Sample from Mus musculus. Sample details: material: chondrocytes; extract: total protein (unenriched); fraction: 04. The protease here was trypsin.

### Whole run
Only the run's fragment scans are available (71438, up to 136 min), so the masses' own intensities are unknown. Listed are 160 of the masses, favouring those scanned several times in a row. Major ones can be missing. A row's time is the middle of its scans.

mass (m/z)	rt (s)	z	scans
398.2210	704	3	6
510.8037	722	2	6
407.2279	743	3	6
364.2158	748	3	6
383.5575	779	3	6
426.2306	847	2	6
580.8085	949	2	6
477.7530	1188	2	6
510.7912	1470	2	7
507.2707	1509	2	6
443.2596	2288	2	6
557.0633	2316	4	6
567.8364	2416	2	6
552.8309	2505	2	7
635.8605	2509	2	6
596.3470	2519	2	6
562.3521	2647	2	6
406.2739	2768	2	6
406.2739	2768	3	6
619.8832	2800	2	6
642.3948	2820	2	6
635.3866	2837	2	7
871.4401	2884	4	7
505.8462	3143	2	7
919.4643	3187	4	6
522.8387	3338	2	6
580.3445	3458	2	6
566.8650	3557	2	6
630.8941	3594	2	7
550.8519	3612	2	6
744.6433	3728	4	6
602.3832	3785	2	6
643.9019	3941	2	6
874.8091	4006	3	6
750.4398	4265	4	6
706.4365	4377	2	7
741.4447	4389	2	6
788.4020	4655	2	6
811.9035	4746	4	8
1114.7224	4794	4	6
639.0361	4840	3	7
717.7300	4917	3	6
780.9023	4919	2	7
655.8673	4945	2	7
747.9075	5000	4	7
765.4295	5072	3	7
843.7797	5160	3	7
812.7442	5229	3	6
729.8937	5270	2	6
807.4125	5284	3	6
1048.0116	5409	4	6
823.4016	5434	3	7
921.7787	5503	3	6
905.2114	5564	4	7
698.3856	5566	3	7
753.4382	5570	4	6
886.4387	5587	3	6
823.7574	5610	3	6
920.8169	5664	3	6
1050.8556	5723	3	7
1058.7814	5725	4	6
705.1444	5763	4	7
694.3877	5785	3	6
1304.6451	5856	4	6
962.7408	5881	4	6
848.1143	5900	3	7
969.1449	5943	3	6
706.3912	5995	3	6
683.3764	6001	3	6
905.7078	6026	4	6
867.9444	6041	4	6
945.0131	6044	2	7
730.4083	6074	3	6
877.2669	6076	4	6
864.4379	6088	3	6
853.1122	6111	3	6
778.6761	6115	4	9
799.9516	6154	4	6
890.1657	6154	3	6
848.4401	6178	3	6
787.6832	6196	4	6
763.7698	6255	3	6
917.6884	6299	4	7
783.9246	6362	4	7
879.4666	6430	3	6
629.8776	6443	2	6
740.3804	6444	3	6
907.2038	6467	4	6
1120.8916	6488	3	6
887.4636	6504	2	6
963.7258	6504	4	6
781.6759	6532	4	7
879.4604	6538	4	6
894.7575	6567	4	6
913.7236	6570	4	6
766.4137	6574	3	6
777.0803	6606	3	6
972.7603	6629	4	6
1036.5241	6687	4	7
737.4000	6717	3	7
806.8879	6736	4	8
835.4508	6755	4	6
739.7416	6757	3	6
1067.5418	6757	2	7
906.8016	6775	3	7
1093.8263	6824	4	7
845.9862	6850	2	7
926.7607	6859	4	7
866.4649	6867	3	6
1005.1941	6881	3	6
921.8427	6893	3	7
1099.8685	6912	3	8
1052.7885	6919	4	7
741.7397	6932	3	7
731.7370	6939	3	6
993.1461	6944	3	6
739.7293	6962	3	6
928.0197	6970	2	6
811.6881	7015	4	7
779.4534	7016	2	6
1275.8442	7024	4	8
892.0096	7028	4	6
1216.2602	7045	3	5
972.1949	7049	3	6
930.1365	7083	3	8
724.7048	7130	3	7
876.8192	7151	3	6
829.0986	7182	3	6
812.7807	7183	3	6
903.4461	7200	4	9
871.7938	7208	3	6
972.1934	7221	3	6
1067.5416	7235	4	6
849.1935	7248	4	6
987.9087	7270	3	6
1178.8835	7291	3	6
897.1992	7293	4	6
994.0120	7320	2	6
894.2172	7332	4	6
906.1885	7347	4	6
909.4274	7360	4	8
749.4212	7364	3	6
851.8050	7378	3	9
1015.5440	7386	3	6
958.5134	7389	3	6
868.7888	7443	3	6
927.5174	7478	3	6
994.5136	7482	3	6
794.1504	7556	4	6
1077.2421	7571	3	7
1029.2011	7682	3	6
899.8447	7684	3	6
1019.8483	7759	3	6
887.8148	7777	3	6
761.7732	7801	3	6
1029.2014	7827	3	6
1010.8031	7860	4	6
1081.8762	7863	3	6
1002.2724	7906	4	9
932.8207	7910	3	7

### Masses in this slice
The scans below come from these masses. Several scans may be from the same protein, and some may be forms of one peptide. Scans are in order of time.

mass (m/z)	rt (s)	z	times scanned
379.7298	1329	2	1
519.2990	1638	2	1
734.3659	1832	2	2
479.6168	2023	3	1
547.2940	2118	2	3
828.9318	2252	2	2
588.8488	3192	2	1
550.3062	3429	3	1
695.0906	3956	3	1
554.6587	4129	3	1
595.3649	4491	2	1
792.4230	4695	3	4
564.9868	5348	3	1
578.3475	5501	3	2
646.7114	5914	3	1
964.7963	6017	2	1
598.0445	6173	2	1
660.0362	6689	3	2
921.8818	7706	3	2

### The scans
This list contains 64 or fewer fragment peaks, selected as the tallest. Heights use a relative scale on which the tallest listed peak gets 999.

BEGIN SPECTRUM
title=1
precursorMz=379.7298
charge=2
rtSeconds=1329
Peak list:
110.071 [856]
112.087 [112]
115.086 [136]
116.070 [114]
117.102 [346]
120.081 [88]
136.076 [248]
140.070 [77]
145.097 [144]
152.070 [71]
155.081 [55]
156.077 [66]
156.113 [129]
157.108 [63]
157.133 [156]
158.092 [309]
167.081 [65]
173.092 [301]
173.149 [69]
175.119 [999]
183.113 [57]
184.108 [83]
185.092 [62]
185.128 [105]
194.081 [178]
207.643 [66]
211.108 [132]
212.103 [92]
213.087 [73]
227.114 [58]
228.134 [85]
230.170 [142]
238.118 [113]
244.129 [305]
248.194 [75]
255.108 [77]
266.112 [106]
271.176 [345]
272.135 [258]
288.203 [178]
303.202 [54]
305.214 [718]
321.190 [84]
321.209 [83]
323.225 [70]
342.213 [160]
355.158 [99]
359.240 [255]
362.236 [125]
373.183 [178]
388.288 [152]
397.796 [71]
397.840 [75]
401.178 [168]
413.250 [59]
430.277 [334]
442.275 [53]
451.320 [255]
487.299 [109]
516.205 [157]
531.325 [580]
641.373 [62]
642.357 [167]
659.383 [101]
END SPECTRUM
Assigned peaks: no assignments
Proposed sequence: no peptide assigned

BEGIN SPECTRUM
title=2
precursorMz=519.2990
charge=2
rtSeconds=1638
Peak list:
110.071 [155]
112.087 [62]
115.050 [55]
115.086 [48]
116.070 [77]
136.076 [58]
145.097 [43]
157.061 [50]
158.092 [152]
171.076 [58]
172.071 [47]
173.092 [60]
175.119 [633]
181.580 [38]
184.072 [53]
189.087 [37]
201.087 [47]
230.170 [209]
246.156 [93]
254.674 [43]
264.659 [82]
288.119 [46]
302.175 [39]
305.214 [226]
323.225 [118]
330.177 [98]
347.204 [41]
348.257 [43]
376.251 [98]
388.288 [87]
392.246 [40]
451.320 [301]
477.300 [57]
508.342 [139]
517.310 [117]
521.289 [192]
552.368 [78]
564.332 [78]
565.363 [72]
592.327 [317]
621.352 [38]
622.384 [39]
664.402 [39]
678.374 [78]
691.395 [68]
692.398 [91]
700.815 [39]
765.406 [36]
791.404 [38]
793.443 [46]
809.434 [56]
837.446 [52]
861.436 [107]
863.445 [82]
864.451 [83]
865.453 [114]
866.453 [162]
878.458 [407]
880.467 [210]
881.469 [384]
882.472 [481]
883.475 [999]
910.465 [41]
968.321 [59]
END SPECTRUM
Assigned peaks: {"175.119": "y1", "246.156": "y2", "347.204": "y3", "517.310": "y5", "392.246": "b1", "521.289": "b2", "592.327": "b3", "691.395": "b4", "158.092": "y1-NH3", "330.177": "y3-NH3", "564.332": "a3", "112.087": "imm R-NH3", "305.214": "tag ion"}
Proposed sequence: (+304.21)-SEAVTAR
Assignment confidence: 0.99
Source protein: C-Jun-amino-terminal kinase-interacting protein 3 (Mapk8ip3, Q9ESN9)

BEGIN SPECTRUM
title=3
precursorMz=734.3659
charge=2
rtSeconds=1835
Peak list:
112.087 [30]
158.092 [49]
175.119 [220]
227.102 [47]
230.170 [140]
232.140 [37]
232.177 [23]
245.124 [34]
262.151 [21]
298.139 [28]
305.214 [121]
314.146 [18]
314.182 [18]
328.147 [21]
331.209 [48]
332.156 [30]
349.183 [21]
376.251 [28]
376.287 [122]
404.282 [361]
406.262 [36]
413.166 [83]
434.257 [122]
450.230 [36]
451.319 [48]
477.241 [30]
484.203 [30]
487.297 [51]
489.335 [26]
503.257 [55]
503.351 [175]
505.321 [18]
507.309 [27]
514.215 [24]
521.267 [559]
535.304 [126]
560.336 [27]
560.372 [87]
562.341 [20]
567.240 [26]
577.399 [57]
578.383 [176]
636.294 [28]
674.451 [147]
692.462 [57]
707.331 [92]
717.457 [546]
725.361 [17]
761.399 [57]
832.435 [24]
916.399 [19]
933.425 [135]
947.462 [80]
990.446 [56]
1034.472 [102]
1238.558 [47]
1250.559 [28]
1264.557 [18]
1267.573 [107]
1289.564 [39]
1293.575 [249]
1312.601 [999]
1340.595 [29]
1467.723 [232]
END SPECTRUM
Assigned peaks: {"175.119": "y1", "262.151": "y2", "349.183": "y3", "450.230": "y4", "521.267": "y5", "636.294": "y6", "707.331": "y7", "933.425": "y9", "1034.472": "y10", "434.257": "b1", "535.304": "b2", "761.399": "b4", "832.435": "b5", "947.462": "b6", "158.092": "y1-NH3", "245.124": "y2-NH3", "332.156": "y3-NH3", "503.257": "y5-H2O", "916.399": "y9-NH3", "406.262": "a1", "507.309": "a2", "725.361": "prec-H2O 2+", "1467.723": "prec", "298.139": "int. PEA", "328.147": "int. TPE", "413.166": "int. PEAD", "484.203": "int. PEADA", "112.087": "imm R-NH3", "305.214": "tag ion"}
Proposed sequence: (+304.21)-ETPEADATSSR
Assignment confidence: 0.99
Source protein: C-Jun-amino-terminal kinase-interacting protein 3 (Mapk8ip3, Q9ESN9)

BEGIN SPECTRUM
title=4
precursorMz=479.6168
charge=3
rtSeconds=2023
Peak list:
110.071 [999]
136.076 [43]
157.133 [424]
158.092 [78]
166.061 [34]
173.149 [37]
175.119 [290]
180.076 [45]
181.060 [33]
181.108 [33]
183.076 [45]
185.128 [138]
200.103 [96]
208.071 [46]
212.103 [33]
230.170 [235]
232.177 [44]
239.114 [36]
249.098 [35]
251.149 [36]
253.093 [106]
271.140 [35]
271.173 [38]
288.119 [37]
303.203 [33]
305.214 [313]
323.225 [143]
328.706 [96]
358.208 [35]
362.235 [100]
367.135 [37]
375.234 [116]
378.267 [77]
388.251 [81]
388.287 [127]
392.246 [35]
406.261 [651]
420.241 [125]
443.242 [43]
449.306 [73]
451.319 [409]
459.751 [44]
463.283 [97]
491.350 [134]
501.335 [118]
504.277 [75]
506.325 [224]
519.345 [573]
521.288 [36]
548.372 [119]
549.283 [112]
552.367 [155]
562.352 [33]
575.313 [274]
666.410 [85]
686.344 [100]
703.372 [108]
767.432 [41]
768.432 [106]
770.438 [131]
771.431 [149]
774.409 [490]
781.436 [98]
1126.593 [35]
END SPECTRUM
Assigned peaks: {"451.319": "y1", "552.367": "y2", "666.410": "y3", "781.436": "y4", "459.751": "y5 2+", "406.261": "b1", "519.345": "b2", "328.706": "b3 2+", "771.431": "b4", "443.242": "b5 2+", "501.335": "b2-H2O", "378.267": "a1", "491.350": "a2", "251.149": "int. IH", "253.093": "int. HD", "367.135": "int. HDN", "110.071": "imm H", "305.214": "tag ion"}
Proposed sequence: (+304.21)-TIHDNTK(+304.21)
Assignment confidence: 0.99
Source protein: Intermembrane lipid transfer protein VPS13C (Vps13c, Q8BX70)

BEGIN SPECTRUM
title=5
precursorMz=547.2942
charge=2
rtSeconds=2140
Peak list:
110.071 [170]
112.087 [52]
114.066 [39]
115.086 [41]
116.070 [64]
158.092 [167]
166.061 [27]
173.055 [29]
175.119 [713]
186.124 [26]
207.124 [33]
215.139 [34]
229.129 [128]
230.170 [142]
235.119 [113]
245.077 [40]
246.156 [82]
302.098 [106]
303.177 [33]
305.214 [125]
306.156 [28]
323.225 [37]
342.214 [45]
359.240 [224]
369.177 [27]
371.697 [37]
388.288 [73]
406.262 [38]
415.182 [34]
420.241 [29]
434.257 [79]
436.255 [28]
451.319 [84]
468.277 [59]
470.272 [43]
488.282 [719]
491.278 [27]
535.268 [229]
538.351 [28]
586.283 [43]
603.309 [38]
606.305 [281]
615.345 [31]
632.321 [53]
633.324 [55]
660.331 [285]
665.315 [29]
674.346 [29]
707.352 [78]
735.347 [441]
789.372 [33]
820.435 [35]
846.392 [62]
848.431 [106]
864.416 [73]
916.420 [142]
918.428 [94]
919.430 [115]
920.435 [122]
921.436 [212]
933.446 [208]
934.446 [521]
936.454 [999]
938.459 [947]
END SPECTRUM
Assigned peaks: {"175.119": "y1", "246.156": "y2", "359.240": "y3", "488.282": "y4", "603.309": "y5", "660.331": "y6", "434.257": "b1", "491.278": "b2", "606.305": "b3", "735.347": "b4", "848.431": "b5", "158.092": "y1-NH3", "229.129": "y2-NH3", "342.214": "y3-NH3", "470.272": "y4-H2O", "586.283": "y5-NH3", "406.262": "a1", "707.352": "a4", "820.435": "a5", "302.098": "int. GDE", "415.182": "int. GDEL", "112.087": "imm R-NH3", "305.214": "tag ion"}
Proposed sequence: (+304.21)-EGDELAR
Assignment confidence: 0.99
Source protein: Serine/threonine-protein kinase PLK1 (Plk1, Q07832)

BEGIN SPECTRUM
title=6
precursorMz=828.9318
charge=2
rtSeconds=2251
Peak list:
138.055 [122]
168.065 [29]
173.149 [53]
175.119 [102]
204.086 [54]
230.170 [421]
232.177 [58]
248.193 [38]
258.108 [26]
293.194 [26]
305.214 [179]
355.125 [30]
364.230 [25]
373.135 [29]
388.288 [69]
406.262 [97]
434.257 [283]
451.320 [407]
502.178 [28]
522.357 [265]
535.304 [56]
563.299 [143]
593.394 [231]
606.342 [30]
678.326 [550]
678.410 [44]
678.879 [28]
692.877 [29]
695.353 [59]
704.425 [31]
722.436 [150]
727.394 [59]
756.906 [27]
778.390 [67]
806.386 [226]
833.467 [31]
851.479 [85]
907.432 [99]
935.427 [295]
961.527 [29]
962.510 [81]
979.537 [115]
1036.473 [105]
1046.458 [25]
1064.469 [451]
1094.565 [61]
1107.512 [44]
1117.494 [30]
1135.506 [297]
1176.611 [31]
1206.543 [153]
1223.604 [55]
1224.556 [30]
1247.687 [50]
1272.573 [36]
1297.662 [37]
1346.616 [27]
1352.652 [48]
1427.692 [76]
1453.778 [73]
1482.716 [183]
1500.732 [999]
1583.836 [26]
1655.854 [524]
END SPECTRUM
Assigned peaks: {"451.320": "y1", "522.357": "y2", "593.394": "y3", "722.436": "y4", "851.479": "y5", "979.537": "y6", "1094.565": "y7", "1223.604": "y8", "434.257": "b1", "563.299": "b2", "678.326": "b3", "806.386": "b4", "935.427": "b5", "1064.469": "b6", "1135.506": "b7", "1206.543": "b8", "704.425": "y4-H2O", "833.467": "y5-H2O", "961.527": "y6-H2O", "962.510": "y6-NH3", "1046.458": "b6-H2O", "1117.494": "b7-H2O", "406.262": "a1", "535.304": "a2", "778.390": "a4", "907.432": "a5", "1036.473": "a6", "1107.512": "a7", "258.108": "int. QE", "355.125": "int. EDQ-H2O", "373.135": "int. EDQ", "502.178": "int. EDQE", "305.214": "tag ion"}
Proposed sequence: (+304.21)-EEDQEEAAK(+304.21)
Assignment confidence: 0.99
Source protein: Ribosome biogenesis regulatory protein homolog (Rrs1, Q9CYH6)

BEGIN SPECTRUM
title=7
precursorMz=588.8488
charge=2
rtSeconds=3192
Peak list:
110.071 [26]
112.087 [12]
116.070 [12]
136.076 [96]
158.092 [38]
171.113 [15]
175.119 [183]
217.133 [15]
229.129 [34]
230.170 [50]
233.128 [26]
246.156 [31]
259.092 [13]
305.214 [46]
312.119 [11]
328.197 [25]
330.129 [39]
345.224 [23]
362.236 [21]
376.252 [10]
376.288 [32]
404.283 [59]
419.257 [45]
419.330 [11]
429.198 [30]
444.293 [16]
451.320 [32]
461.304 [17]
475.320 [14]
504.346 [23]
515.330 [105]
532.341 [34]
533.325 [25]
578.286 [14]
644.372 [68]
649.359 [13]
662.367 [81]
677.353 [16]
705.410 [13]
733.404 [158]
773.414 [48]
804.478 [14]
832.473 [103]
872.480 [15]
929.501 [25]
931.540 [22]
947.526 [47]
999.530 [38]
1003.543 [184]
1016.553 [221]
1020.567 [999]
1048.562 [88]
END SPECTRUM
Assigned peaks: {"175.119": "y1", "246.156": "y2", "345.224": "y3", "444.293": "y4", "515.330": "y5", "644.372": "y6", "773.414": "y7", "404.283": "b1", "533.325": "b2", "662.367": "b3", "733.404": "b4", "832.473": "b5", "931.540": "b6", "158.092": "y1-NH3", "229.129": "y2-NH3", "328.197": "y3-NH3", "376.288": "a1", "705.410": "a4", "804.478": "a5", "312.119": "int. EEA-H2O", "330.129": "int. EEA", "429.198": "int. EEAV", "112.087": "imm R-NH3", "305.214": "tag ion"}
Proposed sequence: (+304.21)-VEEAVVAR
Assignment confidence: 0.99
Source protein: Ribosome biogenesis regulatory protein homolog (Rrs1, Q9CYH6)

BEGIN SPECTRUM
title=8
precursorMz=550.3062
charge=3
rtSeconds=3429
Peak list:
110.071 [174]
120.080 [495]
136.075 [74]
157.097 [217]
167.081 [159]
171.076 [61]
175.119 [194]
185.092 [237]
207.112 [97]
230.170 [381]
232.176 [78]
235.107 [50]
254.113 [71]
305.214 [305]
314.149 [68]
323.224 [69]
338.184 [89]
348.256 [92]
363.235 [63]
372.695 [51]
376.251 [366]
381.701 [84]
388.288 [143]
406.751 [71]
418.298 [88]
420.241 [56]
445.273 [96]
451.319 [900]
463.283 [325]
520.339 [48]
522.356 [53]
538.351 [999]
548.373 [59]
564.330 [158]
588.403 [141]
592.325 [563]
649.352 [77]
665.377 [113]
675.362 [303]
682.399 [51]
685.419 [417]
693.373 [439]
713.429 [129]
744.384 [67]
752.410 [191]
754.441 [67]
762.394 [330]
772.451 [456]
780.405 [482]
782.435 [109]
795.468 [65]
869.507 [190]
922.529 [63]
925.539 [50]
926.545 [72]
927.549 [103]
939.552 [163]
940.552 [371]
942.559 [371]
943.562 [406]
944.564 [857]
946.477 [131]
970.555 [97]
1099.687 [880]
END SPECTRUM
Assigned peaks: {"451.319": "y1", "538.351": "y2", "685.419": "y3", "772.451": "y4", "869.507": "y5", "376.251": "b1", "463.283": "b2", "592.325": "b3", "693.373": "b4", "780.405": "b5", "520.339": "y2-H2O", "754.441": "y4-H2O", "445.273": "b2-H2O", "675.362": "b4-H2O", "762.394": "b5-H2O", "946.477": "b7-H2O", "348.256": "a1", "564.330": "a3", "665.377": "a4", "752.410": "a5", "157.097": "int. SP-CO", "167.081": "int. SP-H2O", "185.092": "int. SP", "207.112": "int. SF-CO", "235.107": "int. SF", "120.080": "imm F", "305.214": "tag ion"}
Proposed sequence: (+304.21)-ASETSPSFSK(+304.21)
Assignment confidence: 0.99
Source protein: Ataxin-2 (Atxn2, O70305)

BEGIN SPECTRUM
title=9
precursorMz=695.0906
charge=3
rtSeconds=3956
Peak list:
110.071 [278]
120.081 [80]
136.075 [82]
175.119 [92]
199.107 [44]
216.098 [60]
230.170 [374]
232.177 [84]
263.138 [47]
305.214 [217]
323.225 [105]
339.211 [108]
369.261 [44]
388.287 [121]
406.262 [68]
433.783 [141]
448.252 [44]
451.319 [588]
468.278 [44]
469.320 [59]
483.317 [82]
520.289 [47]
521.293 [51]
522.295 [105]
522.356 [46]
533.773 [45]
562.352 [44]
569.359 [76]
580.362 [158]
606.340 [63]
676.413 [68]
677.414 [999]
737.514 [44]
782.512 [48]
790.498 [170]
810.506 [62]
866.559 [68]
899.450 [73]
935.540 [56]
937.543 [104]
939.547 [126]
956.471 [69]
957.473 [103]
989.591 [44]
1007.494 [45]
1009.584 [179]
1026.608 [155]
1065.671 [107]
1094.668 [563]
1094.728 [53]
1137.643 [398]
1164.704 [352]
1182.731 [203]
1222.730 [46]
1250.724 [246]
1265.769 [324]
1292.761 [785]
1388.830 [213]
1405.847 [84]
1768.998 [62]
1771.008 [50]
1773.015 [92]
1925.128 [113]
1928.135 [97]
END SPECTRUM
Assigned peaks: {"451.319": "y1", "580.362": "y2", "677.414": "y3", "339.211": "y3 2+", "790.498": "y4", "989.591": "y6", "737.514": "b1", "369.261": "b1 2+", "866.559": "b2", "433.783": "b2 2+", "483.317": "b3 2+", "1094.668": "b4", "562.352": "y2-H2O", "1388.830": "b7-H2O", "305.214": "tag ion"}
Proposed sequence: (+304.21)-K(+304.21)EVEAQLPEK(+304.21)
Assignment confidence: 0.99
Source protein: SWI/SNF-related matrix-associated actin-dependent regulator of chromatin subfamily A member 4 (Smarca4, Q3TKT4)

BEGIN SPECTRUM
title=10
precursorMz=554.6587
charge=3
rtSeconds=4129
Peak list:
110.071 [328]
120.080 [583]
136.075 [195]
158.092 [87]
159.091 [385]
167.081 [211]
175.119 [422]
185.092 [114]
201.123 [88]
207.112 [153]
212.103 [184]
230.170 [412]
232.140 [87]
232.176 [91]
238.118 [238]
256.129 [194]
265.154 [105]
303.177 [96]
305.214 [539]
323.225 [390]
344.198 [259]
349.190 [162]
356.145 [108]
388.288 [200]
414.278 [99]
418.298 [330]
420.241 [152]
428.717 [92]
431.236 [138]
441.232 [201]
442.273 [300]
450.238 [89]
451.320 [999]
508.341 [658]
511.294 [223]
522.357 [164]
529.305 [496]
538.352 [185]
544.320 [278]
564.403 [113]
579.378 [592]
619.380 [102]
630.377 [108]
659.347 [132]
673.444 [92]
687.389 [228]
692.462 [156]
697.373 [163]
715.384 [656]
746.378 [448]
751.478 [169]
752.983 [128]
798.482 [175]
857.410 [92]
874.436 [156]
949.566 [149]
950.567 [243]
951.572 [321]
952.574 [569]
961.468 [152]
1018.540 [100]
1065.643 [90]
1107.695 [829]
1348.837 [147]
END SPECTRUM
Assigned peaks: {"451.320": "y1", "508.341": "y2", "579.378": "y3", "692.462": "y4", "442.273": "b1", "529.305": "b2", "265.154": "b2 2+", "715.384": "b3", "450.238": "b5 2+", "511.294": "b2-H2O", "697.373": "b3-H2O", "349.190": "b3-H2O 2+", "441.232": "b5-H2O 2+", "414.278": "a1", "687.389": "a3", "238.118": "int. PSA-H2O", "256.129": "int. PSA", "110.071": "imm H", "159.091": "imm W", "305.214": "tag ion"}
Proposed sequence: (+304.21)-HSWPSALAGK(+304.21)
Assignment confidence: 0.99
Source protein: Ribosome biogenesis regulatory protein homolog (Rrs1, Q9CYH6)

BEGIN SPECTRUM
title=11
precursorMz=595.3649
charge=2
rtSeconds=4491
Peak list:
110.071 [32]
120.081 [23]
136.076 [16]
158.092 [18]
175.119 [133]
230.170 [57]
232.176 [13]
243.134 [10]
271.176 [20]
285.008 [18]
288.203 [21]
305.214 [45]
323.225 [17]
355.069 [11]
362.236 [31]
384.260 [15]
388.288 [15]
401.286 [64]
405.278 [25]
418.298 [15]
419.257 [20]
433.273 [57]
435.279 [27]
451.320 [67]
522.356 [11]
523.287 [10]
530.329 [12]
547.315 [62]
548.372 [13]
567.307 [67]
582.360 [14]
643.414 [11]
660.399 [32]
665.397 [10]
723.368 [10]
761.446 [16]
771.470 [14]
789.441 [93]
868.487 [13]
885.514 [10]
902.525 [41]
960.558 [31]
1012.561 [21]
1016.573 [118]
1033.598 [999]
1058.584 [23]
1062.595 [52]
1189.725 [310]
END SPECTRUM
Assigned peaks: {"175.119": "y1", "288.203": "y2", "401.286": "y3", "530.329": "y4", "643.414": "y5", "771.470": "y6", "419.257": "b1", "547.315": "b2", "660.399": "b3", "789.441": "b4", "902.525": "b5", "158.092": "y1-NH3", "271.176": "y2-NH3", "384.260": "y3-NH3", "761.446": "a4", "1189.725": "prec", "305.214": "tag ion"}
Proposed sequence: (+304.21)-NQLELLR
Assignment confidence: 0.99
Source protein: Ribosome biogenesis regulatory protein homolog (Rrs1, Q9CYH6) (or a close relative)

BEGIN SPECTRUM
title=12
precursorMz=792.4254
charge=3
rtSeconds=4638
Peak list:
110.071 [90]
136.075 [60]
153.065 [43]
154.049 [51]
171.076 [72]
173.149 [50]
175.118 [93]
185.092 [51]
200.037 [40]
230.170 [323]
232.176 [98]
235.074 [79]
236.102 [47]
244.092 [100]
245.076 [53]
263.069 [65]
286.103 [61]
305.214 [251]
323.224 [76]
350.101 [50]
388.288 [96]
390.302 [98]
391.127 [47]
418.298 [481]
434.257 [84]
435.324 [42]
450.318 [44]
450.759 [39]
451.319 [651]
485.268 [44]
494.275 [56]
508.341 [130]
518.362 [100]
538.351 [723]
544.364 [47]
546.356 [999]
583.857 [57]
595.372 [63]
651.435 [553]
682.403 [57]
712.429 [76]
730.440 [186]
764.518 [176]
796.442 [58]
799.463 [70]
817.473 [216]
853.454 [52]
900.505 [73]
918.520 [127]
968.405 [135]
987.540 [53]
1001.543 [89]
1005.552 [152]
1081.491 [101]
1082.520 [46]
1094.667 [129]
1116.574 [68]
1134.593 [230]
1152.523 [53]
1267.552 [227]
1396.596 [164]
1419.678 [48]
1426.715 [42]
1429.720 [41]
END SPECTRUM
Assigned peaks: {"451.319": "y1", "538.351": "y2", "651.435": "y3", "764.518": "y4", "418.298": "b1", "546.356": "b2", "730.440": "b4", "817.473": "b5", "918.520": "b6", "1005.552": "b7", "1134.593": "b8", "712.429": "b4-H2O", "799.463": "b5-H2O", "900.505": "b6-H2O", "987.540": "b7-H2O", "1116.574": "b8-H2O", "390.302": "a1", "518.362": "a2", "185.092": "int. PS", "235.074": "int. SM(+15.99)", "244.092": "int. DQ", "263.069": "int. M(+15.99)D", "350.101": "int. SM(+15.99)D", "391.127": "int. M(+15.99)DQ", "305.214": "tag ion"}
Proposed sequence: (+304.21)-LQPSSTSESM(+15.99)DQLLSK(+304.21)
Assignment confidence: 0.99
Source protein: Ataxin-2 (Atxn2, O70305)

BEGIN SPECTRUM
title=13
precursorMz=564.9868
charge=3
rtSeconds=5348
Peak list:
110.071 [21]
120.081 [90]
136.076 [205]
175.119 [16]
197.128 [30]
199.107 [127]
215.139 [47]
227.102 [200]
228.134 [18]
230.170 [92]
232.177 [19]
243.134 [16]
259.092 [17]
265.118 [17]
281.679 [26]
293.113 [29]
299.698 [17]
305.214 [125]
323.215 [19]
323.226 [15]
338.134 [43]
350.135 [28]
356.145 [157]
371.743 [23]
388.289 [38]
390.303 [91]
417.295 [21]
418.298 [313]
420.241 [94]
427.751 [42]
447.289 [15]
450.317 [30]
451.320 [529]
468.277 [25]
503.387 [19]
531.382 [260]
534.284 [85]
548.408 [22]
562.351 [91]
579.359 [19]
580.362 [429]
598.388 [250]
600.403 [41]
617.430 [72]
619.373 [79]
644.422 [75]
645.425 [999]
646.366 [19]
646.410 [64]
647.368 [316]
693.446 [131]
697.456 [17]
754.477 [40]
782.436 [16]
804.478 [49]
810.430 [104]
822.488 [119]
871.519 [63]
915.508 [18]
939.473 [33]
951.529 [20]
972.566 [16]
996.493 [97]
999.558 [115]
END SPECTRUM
Assigned peaks: {"451.320": "y1", "598.388": "y2", "299.698": "y2 2+", "697.456": "y3", "754.477": "y4", "420.241": "b1", "534.284": "b3", "647.368": "b4", "810.430": "b5", "939.473": "b6", "996.493": "b7", "619.373": "a4", "782.436": "a5", "228.134": "int. GGI", "350.135": "int. YEG", "120.081": "imm F", "136.076": "imm Y", "305.214": "tag ion"}
Proposed sequence: (+304.21)-N(+0.98)GGIYEGVFK(+304.21)
Assignment confidence: 0.99
Source protein: Ataxin-2 (Atxn2, O70305)

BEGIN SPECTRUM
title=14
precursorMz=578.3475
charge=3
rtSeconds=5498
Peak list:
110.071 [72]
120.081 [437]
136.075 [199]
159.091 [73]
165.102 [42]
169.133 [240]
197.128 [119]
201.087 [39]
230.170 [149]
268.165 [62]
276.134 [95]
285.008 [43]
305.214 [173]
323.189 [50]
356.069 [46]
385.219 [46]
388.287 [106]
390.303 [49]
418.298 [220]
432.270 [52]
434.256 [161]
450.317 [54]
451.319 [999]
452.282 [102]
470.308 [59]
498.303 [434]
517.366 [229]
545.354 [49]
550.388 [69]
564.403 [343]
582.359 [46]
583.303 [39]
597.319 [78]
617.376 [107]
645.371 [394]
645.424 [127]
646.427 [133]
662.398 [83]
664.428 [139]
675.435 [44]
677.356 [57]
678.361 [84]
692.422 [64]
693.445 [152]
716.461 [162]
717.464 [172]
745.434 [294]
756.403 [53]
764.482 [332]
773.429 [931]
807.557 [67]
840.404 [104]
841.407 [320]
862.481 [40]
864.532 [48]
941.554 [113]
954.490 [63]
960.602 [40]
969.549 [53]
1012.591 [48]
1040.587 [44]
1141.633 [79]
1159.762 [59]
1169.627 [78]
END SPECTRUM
Assigned peaks: {"451.319": "y1", "564.403": "y2", "693.445": "y3", "764.482": "y4", "960.602": "y6", "385.219": "b3", "498.303": "b4", "645.371": "b5", "323.189": "b5 2+", "773.429": "b6", "969.549": "b8", "1040.587": "b9", "1169.627": "b10", "675.435": "y3-H2O", "756.403": "b6-NH3", "470.308": "a4", "617.376": "a5", "745.434": "a6", "941.554": "a8", "1012.591": "a9", "1141.633": "a10", "169.133": "int. PV-CO", "197.128": "int. PV", "201.087": "int. AE", "268.165": "int. PVA", "276.134": "int. FQ", "120.081": "imm F", "305.214": "tag ion"}
Proposed sequence: RDLLFQPVAELK(+304.21)
Assignment confidence: 0.99
Source protein: ATP-dependent 6-phosphofructokinase, platelet type (Pfkp, Q9WUA3)

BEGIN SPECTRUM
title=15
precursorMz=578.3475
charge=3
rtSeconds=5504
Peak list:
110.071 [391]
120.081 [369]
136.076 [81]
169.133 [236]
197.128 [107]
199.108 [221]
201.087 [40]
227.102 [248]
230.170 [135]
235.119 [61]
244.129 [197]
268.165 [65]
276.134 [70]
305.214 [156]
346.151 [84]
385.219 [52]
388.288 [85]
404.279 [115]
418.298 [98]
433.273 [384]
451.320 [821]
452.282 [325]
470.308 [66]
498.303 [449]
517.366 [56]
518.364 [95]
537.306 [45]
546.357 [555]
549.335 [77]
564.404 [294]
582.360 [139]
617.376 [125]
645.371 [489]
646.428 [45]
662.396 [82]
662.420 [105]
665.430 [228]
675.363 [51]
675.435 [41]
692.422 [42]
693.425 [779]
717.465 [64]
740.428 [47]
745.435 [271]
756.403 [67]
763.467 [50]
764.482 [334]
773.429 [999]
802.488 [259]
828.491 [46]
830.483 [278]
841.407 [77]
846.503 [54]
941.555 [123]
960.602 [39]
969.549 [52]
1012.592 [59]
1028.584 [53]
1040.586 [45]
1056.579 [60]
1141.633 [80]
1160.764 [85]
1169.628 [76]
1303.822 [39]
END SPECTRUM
The same precursor as scan 14 and at about the same time. The peaks in common include that scan's b6, b8, b9, b10, y1, y2, y4 and y6.
Assigned peaks: {"451.320": "y1", "564.404": "y2", "764.482": "y4", "960.602": "y6", "385.219": "b3", "498.303": "b4", "645.371": "b5", "773.429": "b6", "969.549": "b8", "1040.586": "b9", "1169.628": "b10", "675.435": "y3-H2O", "756.403": "b6-NH3", "470.308": "a4", "617.376": "a5", "745.435": "a6", "941.555": "a8", "1012.592": "a9", "1141.633": "a10", "268.165": "int. PVA", "120.081": "imm F", "305.214": "tag ion"}
Proposed sequence: RDLLFQPVAELK(+304.21)
Assignment confidence: 0.99
Source protein: ATP-dependent 6-phosphofructokinase, platelet type (Pfkp, Q9WUA3)

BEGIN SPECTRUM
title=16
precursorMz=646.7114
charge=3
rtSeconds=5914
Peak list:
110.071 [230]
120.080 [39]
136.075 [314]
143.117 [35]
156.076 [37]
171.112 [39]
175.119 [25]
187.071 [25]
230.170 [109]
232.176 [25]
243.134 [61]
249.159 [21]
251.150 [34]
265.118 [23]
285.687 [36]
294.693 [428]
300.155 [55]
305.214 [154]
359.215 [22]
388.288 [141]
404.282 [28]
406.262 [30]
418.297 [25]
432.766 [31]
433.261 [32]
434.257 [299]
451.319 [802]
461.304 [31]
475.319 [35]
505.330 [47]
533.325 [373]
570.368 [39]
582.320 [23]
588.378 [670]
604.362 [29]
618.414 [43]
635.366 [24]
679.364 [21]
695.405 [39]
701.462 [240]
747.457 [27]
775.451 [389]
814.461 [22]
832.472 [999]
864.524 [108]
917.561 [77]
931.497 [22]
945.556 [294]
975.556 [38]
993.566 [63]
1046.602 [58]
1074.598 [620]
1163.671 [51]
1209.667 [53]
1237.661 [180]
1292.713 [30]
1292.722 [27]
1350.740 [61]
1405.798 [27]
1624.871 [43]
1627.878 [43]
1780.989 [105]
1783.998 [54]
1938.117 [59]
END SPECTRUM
Assigned peaks: {"451.319": "y1", "588.378": "y2", "294.693": "y2 2+", "701.462": "y3", "864.524": "y4", "432.766": "y4 2+", "993.566": "y5", "1163.671": "y7", "1292.713": "y8", "1405.798": "y9", "434.257": "b1", "533.325": "b2", "775.451": "b4", "832.472": "b5", "945.556": "b6", "1074.598": "b7", "1237.661": "b8", "1350.740": "b9", "570.368": "y2-H2O", "975.556": "y5-H2O", "814.461": "b5-H2O", "406.262": "a1", "505.330": "a2", "618.414": "a3", "747.457": "a4", "917.561": "a6", "1046.602": "a7", "1209.667": "a8", "1938.117": "prec", "143.117": "int. GL-CO", "171.112": "int. GL", "187.071": "int. EG", "243.134": "int. LE", "251.150": "int. LH", "300.155": "int. LEG", "110.071": "imm H", "136.075": "imm Y", "305.214": "tag ion"}
Proposed sequence: (+304.21)-EVLEGLEYLHK(+304.21)
Assignment confidence: 0.99
Source protein: Serine/threonine-protein kinase OSR1 (Oxsr1, Q6P9R2)

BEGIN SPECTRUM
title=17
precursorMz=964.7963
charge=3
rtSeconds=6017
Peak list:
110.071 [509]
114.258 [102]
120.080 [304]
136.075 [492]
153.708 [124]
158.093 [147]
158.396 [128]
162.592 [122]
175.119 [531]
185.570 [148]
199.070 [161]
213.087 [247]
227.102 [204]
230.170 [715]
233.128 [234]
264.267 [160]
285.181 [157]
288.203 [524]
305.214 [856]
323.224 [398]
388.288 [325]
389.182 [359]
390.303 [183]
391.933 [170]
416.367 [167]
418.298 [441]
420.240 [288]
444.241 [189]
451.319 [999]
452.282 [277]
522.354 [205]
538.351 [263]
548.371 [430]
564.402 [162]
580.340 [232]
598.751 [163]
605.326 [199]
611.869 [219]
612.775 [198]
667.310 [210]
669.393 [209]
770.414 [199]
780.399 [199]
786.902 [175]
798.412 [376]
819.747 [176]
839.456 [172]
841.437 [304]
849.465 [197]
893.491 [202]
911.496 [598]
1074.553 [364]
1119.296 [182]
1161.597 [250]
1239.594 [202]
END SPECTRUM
Assigned peaks: {"451.319": "y1", "538.351": "y2", "669.393": "y3", "841.437": "y5", "452.282": "b1", "580.340": "b2", "798.412": "b4", "911.496": "b5", "1074.553": "b6", "780.399": "b4-H2O", "893.491": "b5-H2O", "770.414": "a4", "120.080": "imm F", "136.075": "imm Y", "305.214": "tag ion"}
Proposed sequence: (+304.21)-FQMSLYPDATEGENYGDMSK(+304.21) isolated at M+1
Assignment confidence: 0.90
Source protein: Intermembrane lipid transfer protein VPS13C (Vps13c, Q8BX70)

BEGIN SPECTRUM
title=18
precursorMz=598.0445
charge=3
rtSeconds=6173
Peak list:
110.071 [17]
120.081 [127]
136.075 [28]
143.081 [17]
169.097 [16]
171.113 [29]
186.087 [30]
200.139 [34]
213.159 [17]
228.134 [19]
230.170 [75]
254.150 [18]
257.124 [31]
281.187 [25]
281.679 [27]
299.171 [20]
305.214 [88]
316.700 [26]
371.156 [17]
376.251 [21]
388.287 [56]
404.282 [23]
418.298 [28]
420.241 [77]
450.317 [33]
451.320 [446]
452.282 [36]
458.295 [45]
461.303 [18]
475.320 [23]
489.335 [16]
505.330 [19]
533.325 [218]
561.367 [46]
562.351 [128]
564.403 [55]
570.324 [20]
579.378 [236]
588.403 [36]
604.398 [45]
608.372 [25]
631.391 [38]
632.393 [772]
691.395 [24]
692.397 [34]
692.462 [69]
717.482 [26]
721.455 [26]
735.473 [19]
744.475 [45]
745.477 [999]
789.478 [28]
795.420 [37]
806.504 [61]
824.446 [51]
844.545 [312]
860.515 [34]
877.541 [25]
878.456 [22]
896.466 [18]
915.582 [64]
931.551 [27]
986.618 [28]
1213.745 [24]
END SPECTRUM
Assigned peaks: {"451.320": "y1", "579.378": "y2", "692.462": "y3", "806.504": "y4", "877.541": "y5", "420.241": "b1", "533.325": "b2", "632.393": "b3", "745.477": "b4", "844.545": "b5", "915.582": "b6", "986.618": "b7", "1213.745": "b9", "561.367": "y2-H2O", "562.351": "y2-NH3", "281.679": "y2-NH3 2+", "789.478": "y4-NH3", "860.515": "y5-NH3", "931.551": "y6-NH3", "505.330": "a2", "604.398": "a3", "717.482": "a4", "143.081": "int. AA", "171.113": "int. VA", "186.087": "int. AN", "200.139": "int. NL-CO", "213.159": "int. LV", "228.134": "int. NL", "257.124": "int. AAN", "299.171": "int. ANL", "305.214": "tag ion"}
Proposed sequence: (+304.21)-DLVIVAANLQK(+304.21)
Assignment confidence: 0.99
Source protein: Serine/threonine-protein kinase OSR1 (Oxsr1, Q6P9R2)

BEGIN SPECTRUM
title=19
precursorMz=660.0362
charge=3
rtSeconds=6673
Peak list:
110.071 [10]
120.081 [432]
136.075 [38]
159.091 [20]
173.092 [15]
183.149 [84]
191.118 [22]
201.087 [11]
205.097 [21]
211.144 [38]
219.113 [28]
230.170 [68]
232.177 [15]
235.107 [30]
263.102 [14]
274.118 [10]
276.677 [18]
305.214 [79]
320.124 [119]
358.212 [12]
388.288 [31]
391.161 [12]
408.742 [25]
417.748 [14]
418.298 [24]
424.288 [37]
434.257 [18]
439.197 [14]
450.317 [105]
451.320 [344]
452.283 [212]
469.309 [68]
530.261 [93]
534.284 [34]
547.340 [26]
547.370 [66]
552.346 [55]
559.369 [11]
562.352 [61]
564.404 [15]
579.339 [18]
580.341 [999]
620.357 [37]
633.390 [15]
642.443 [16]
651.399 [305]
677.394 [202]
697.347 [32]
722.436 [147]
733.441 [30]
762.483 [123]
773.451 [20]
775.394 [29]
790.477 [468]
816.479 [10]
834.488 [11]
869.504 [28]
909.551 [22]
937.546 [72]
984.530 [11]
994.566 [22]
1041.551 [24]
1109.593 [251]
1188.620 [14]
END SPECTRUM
Assigned peaks: {"451.320": "y1", "651.399": "y3", "722.436": "y4", "869.504": "y5", "984.530": "y6", "1041.551": "y7", "1188.620": "y8", "452.283": "b1", "580.341": "b2", "677.394": "b3", "790.477": "b4", "937.546": "b5", "994.566": "b6", "1109.593": "b7", "562.352": "y2-H2O", "633.390": "y3-H2O", "773.451": "b4-NH3", "424.288": "a1", "552.346": "a2", "762.483": "a4", "909.551": "a5", "173.092": "int. AE-CO", "183.149": "int. PL-CO", "191.118": "int. FA-CO", "201.087": "int. AE", "205.097": "int. FG", "211.144": "int. PL", "219.113": "int. FA", "235.107": "int. DF-CO", "263.102": "int. DF", "320.124": "int. FGD", "358.212": "int. PLF", "391.161": "int. GDFA", "530.261": "int. PLFGD", "120.081": "imm F", "305.214": "tag ion"}
Proposed sequence: (+304.21)-FQPLFGDFAAEK(+304.21)
Assignment confidence: 0.99
Source protein: Ribosome biogenesis regulatory protein homolog (Rrs1, Q9CYH6)

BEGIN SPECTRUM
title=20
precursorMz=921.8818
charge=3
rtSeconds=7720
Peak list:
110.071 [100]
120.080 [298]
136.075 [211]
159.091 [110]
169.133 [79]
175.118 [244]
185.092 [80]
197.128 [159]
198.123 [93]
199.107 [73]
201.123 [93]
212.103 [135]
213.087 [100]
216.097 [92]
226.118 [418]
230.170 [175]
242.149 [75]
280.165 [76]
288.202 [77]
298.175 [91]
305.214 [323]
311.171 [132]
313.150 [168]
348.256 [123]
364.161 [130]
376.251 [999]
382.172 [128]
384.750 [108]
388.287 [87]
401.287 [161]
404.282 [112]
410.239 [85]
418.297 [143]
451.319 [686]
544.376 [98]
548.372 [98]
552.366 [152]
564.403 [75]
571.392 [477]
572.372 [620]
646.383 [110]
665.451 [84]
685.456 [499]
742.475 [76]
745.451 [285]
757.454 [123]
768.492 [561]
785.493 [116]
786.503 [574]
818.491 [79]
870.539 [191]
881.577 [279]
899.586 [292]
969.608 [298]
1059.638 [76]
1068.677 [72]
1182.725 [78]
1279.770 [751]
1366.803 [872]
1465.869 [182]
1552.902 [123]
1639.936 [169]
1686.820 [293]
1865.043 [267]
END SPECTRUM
Assigned peaks: {"175.118": "y1", "288.202": "y2", "401.287": "y3", "571.392": "y5", "757.454": "y7", "870.539": "y8", "969.608": "y9", "1068.677": "y10", "1182.725": "y11", "1279.770": "y12", "1366.803": "y13", "1465.869": "y14", "1552.902": "y15", "1639.936": "y16", "1865.043": "y18", "376.251": "b1", "572.372": "b3", "685.456": "b4", "786.503": "b5", "899.586": "b6", "768.492": "b5-H2O", "881.577": "b6-H2O", "348.256": "a1", "544.376": "a3", "169.133": "int. PV-CO", "185.092": "int. SP", "197.128": "int. PV", "198.123": "int. PQ-CO", "212.103": "int. PN", "216.097": "int. QS", "226.118": "int. PQ", "311.171": "int. PNV", "313.150": "int. PQS", "410.239": "int. PNVV", "305.214": "tag ion"}
Proposed sequence: (+304.21)-APVITIPQSSVSPNVVIADLGLIR
Assignment confidence: 0.99
Source protein: Intermembrane lipid transfer protein VPS13C (Vps13c, Q8BX70)

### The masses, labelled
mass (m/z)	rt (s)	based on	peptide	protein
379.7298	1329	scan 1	no label	-
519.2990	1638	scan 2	(+304.21)-SEAVTAR	Mapk8ip3
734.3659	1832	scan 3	(+304.21)-ETPEADATSSR	Mapk8ip3
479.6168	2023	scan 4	(+304.21)-TIHDNTK(+304.21)	Vps13c
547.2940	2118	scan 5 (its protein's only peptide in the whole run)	(+304.21)-EGDELAR	Plk1 (rests on one peptide)
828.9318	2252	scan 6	(+304.21)-EEDQEEAAK(+304.21)	Rrs1
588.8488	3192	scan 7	(+304.21)-VEEAVVAR	Rrs1
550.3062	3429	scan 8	(+304.21)-ASETSPSFSK(+304.21)	Atxn2
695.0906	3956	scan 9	(+304.21)-K(+304.21)EVEAQLPEK(+304.21)	Smarca4
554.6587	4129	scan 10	(+304.21)-HSWPSALAGK(+304.21)	Rrs1
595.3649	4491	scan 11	(+304.21)-NQLELLR	Rrs1 (or a close relative)
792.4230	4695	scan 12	(+304.21)-LQPSSTSESM(+15.99)DQLLSK(+304.21)	Atxn2
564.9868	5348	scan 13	(+304.21)-N(+0.98)GGIYEGVFK(+304.21)	Atxn2
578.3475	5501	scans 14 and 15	RDLLFQPVAELK(+304.21)	Pfkp
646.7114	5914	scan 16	(+304.21)-EVLEGLEYLHK(+304.21)	Oxsr1
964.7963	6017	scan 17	(+304.21)-FQMSLYPDATEGENYGDMSK(+304.21) isolated at M+1	Vps13c
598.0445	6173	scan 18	(+304.21)-DLVIVAANLQK(+304.21)	Oxsr1
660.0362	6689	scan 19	(+304.21)-FQPLFGDFAAEK(+304.21)	Rrs1
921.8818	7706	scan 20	(+304.21)-APVITIPQSSVSPNVVIADLGLIR	Vps13c

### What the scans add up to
- Scans 2 and 3: 2 peptides of C-Jun-amino-terminal kinase-interacting protein 3 (Mapk8ip3, Q9ESN9). These scans cover residues 489-495 and 763-773 of its 1337 residues.
- Scans 4, 17 and 20: 3 peptides of Intermembrane lipid transfer protein VPS13C (Vps13c, Q8BX70). These scans cover residues 1520-1526, 1669-1688 and 1759-1782 of its 3748 residues.
- Scans 6, 7, 10, 11 and 19: 5 peptides of Ribosome biogenesis regulatory protein homolog (Rrs1, Q9CYH6). These scans cover residues 84-91, 254-265, 267-273, 294-302 and 343-352 of its 365 residues. 1 of the peptides could also come from a close relative.
- Scans 8, 12 and 13: 3 peptides of Ataxin-2 (Atxn2, O70305). These scans cover residues 256-265, 737-746 and 775-790 of its 1285 residues.
- Scans 16 and 18: 2 peptides of Serine/threonine-protein kinase OSR1 (Oxsr1, Q6P9R2). These scans cover residues 129-139 and 478-488 of its 527 residues.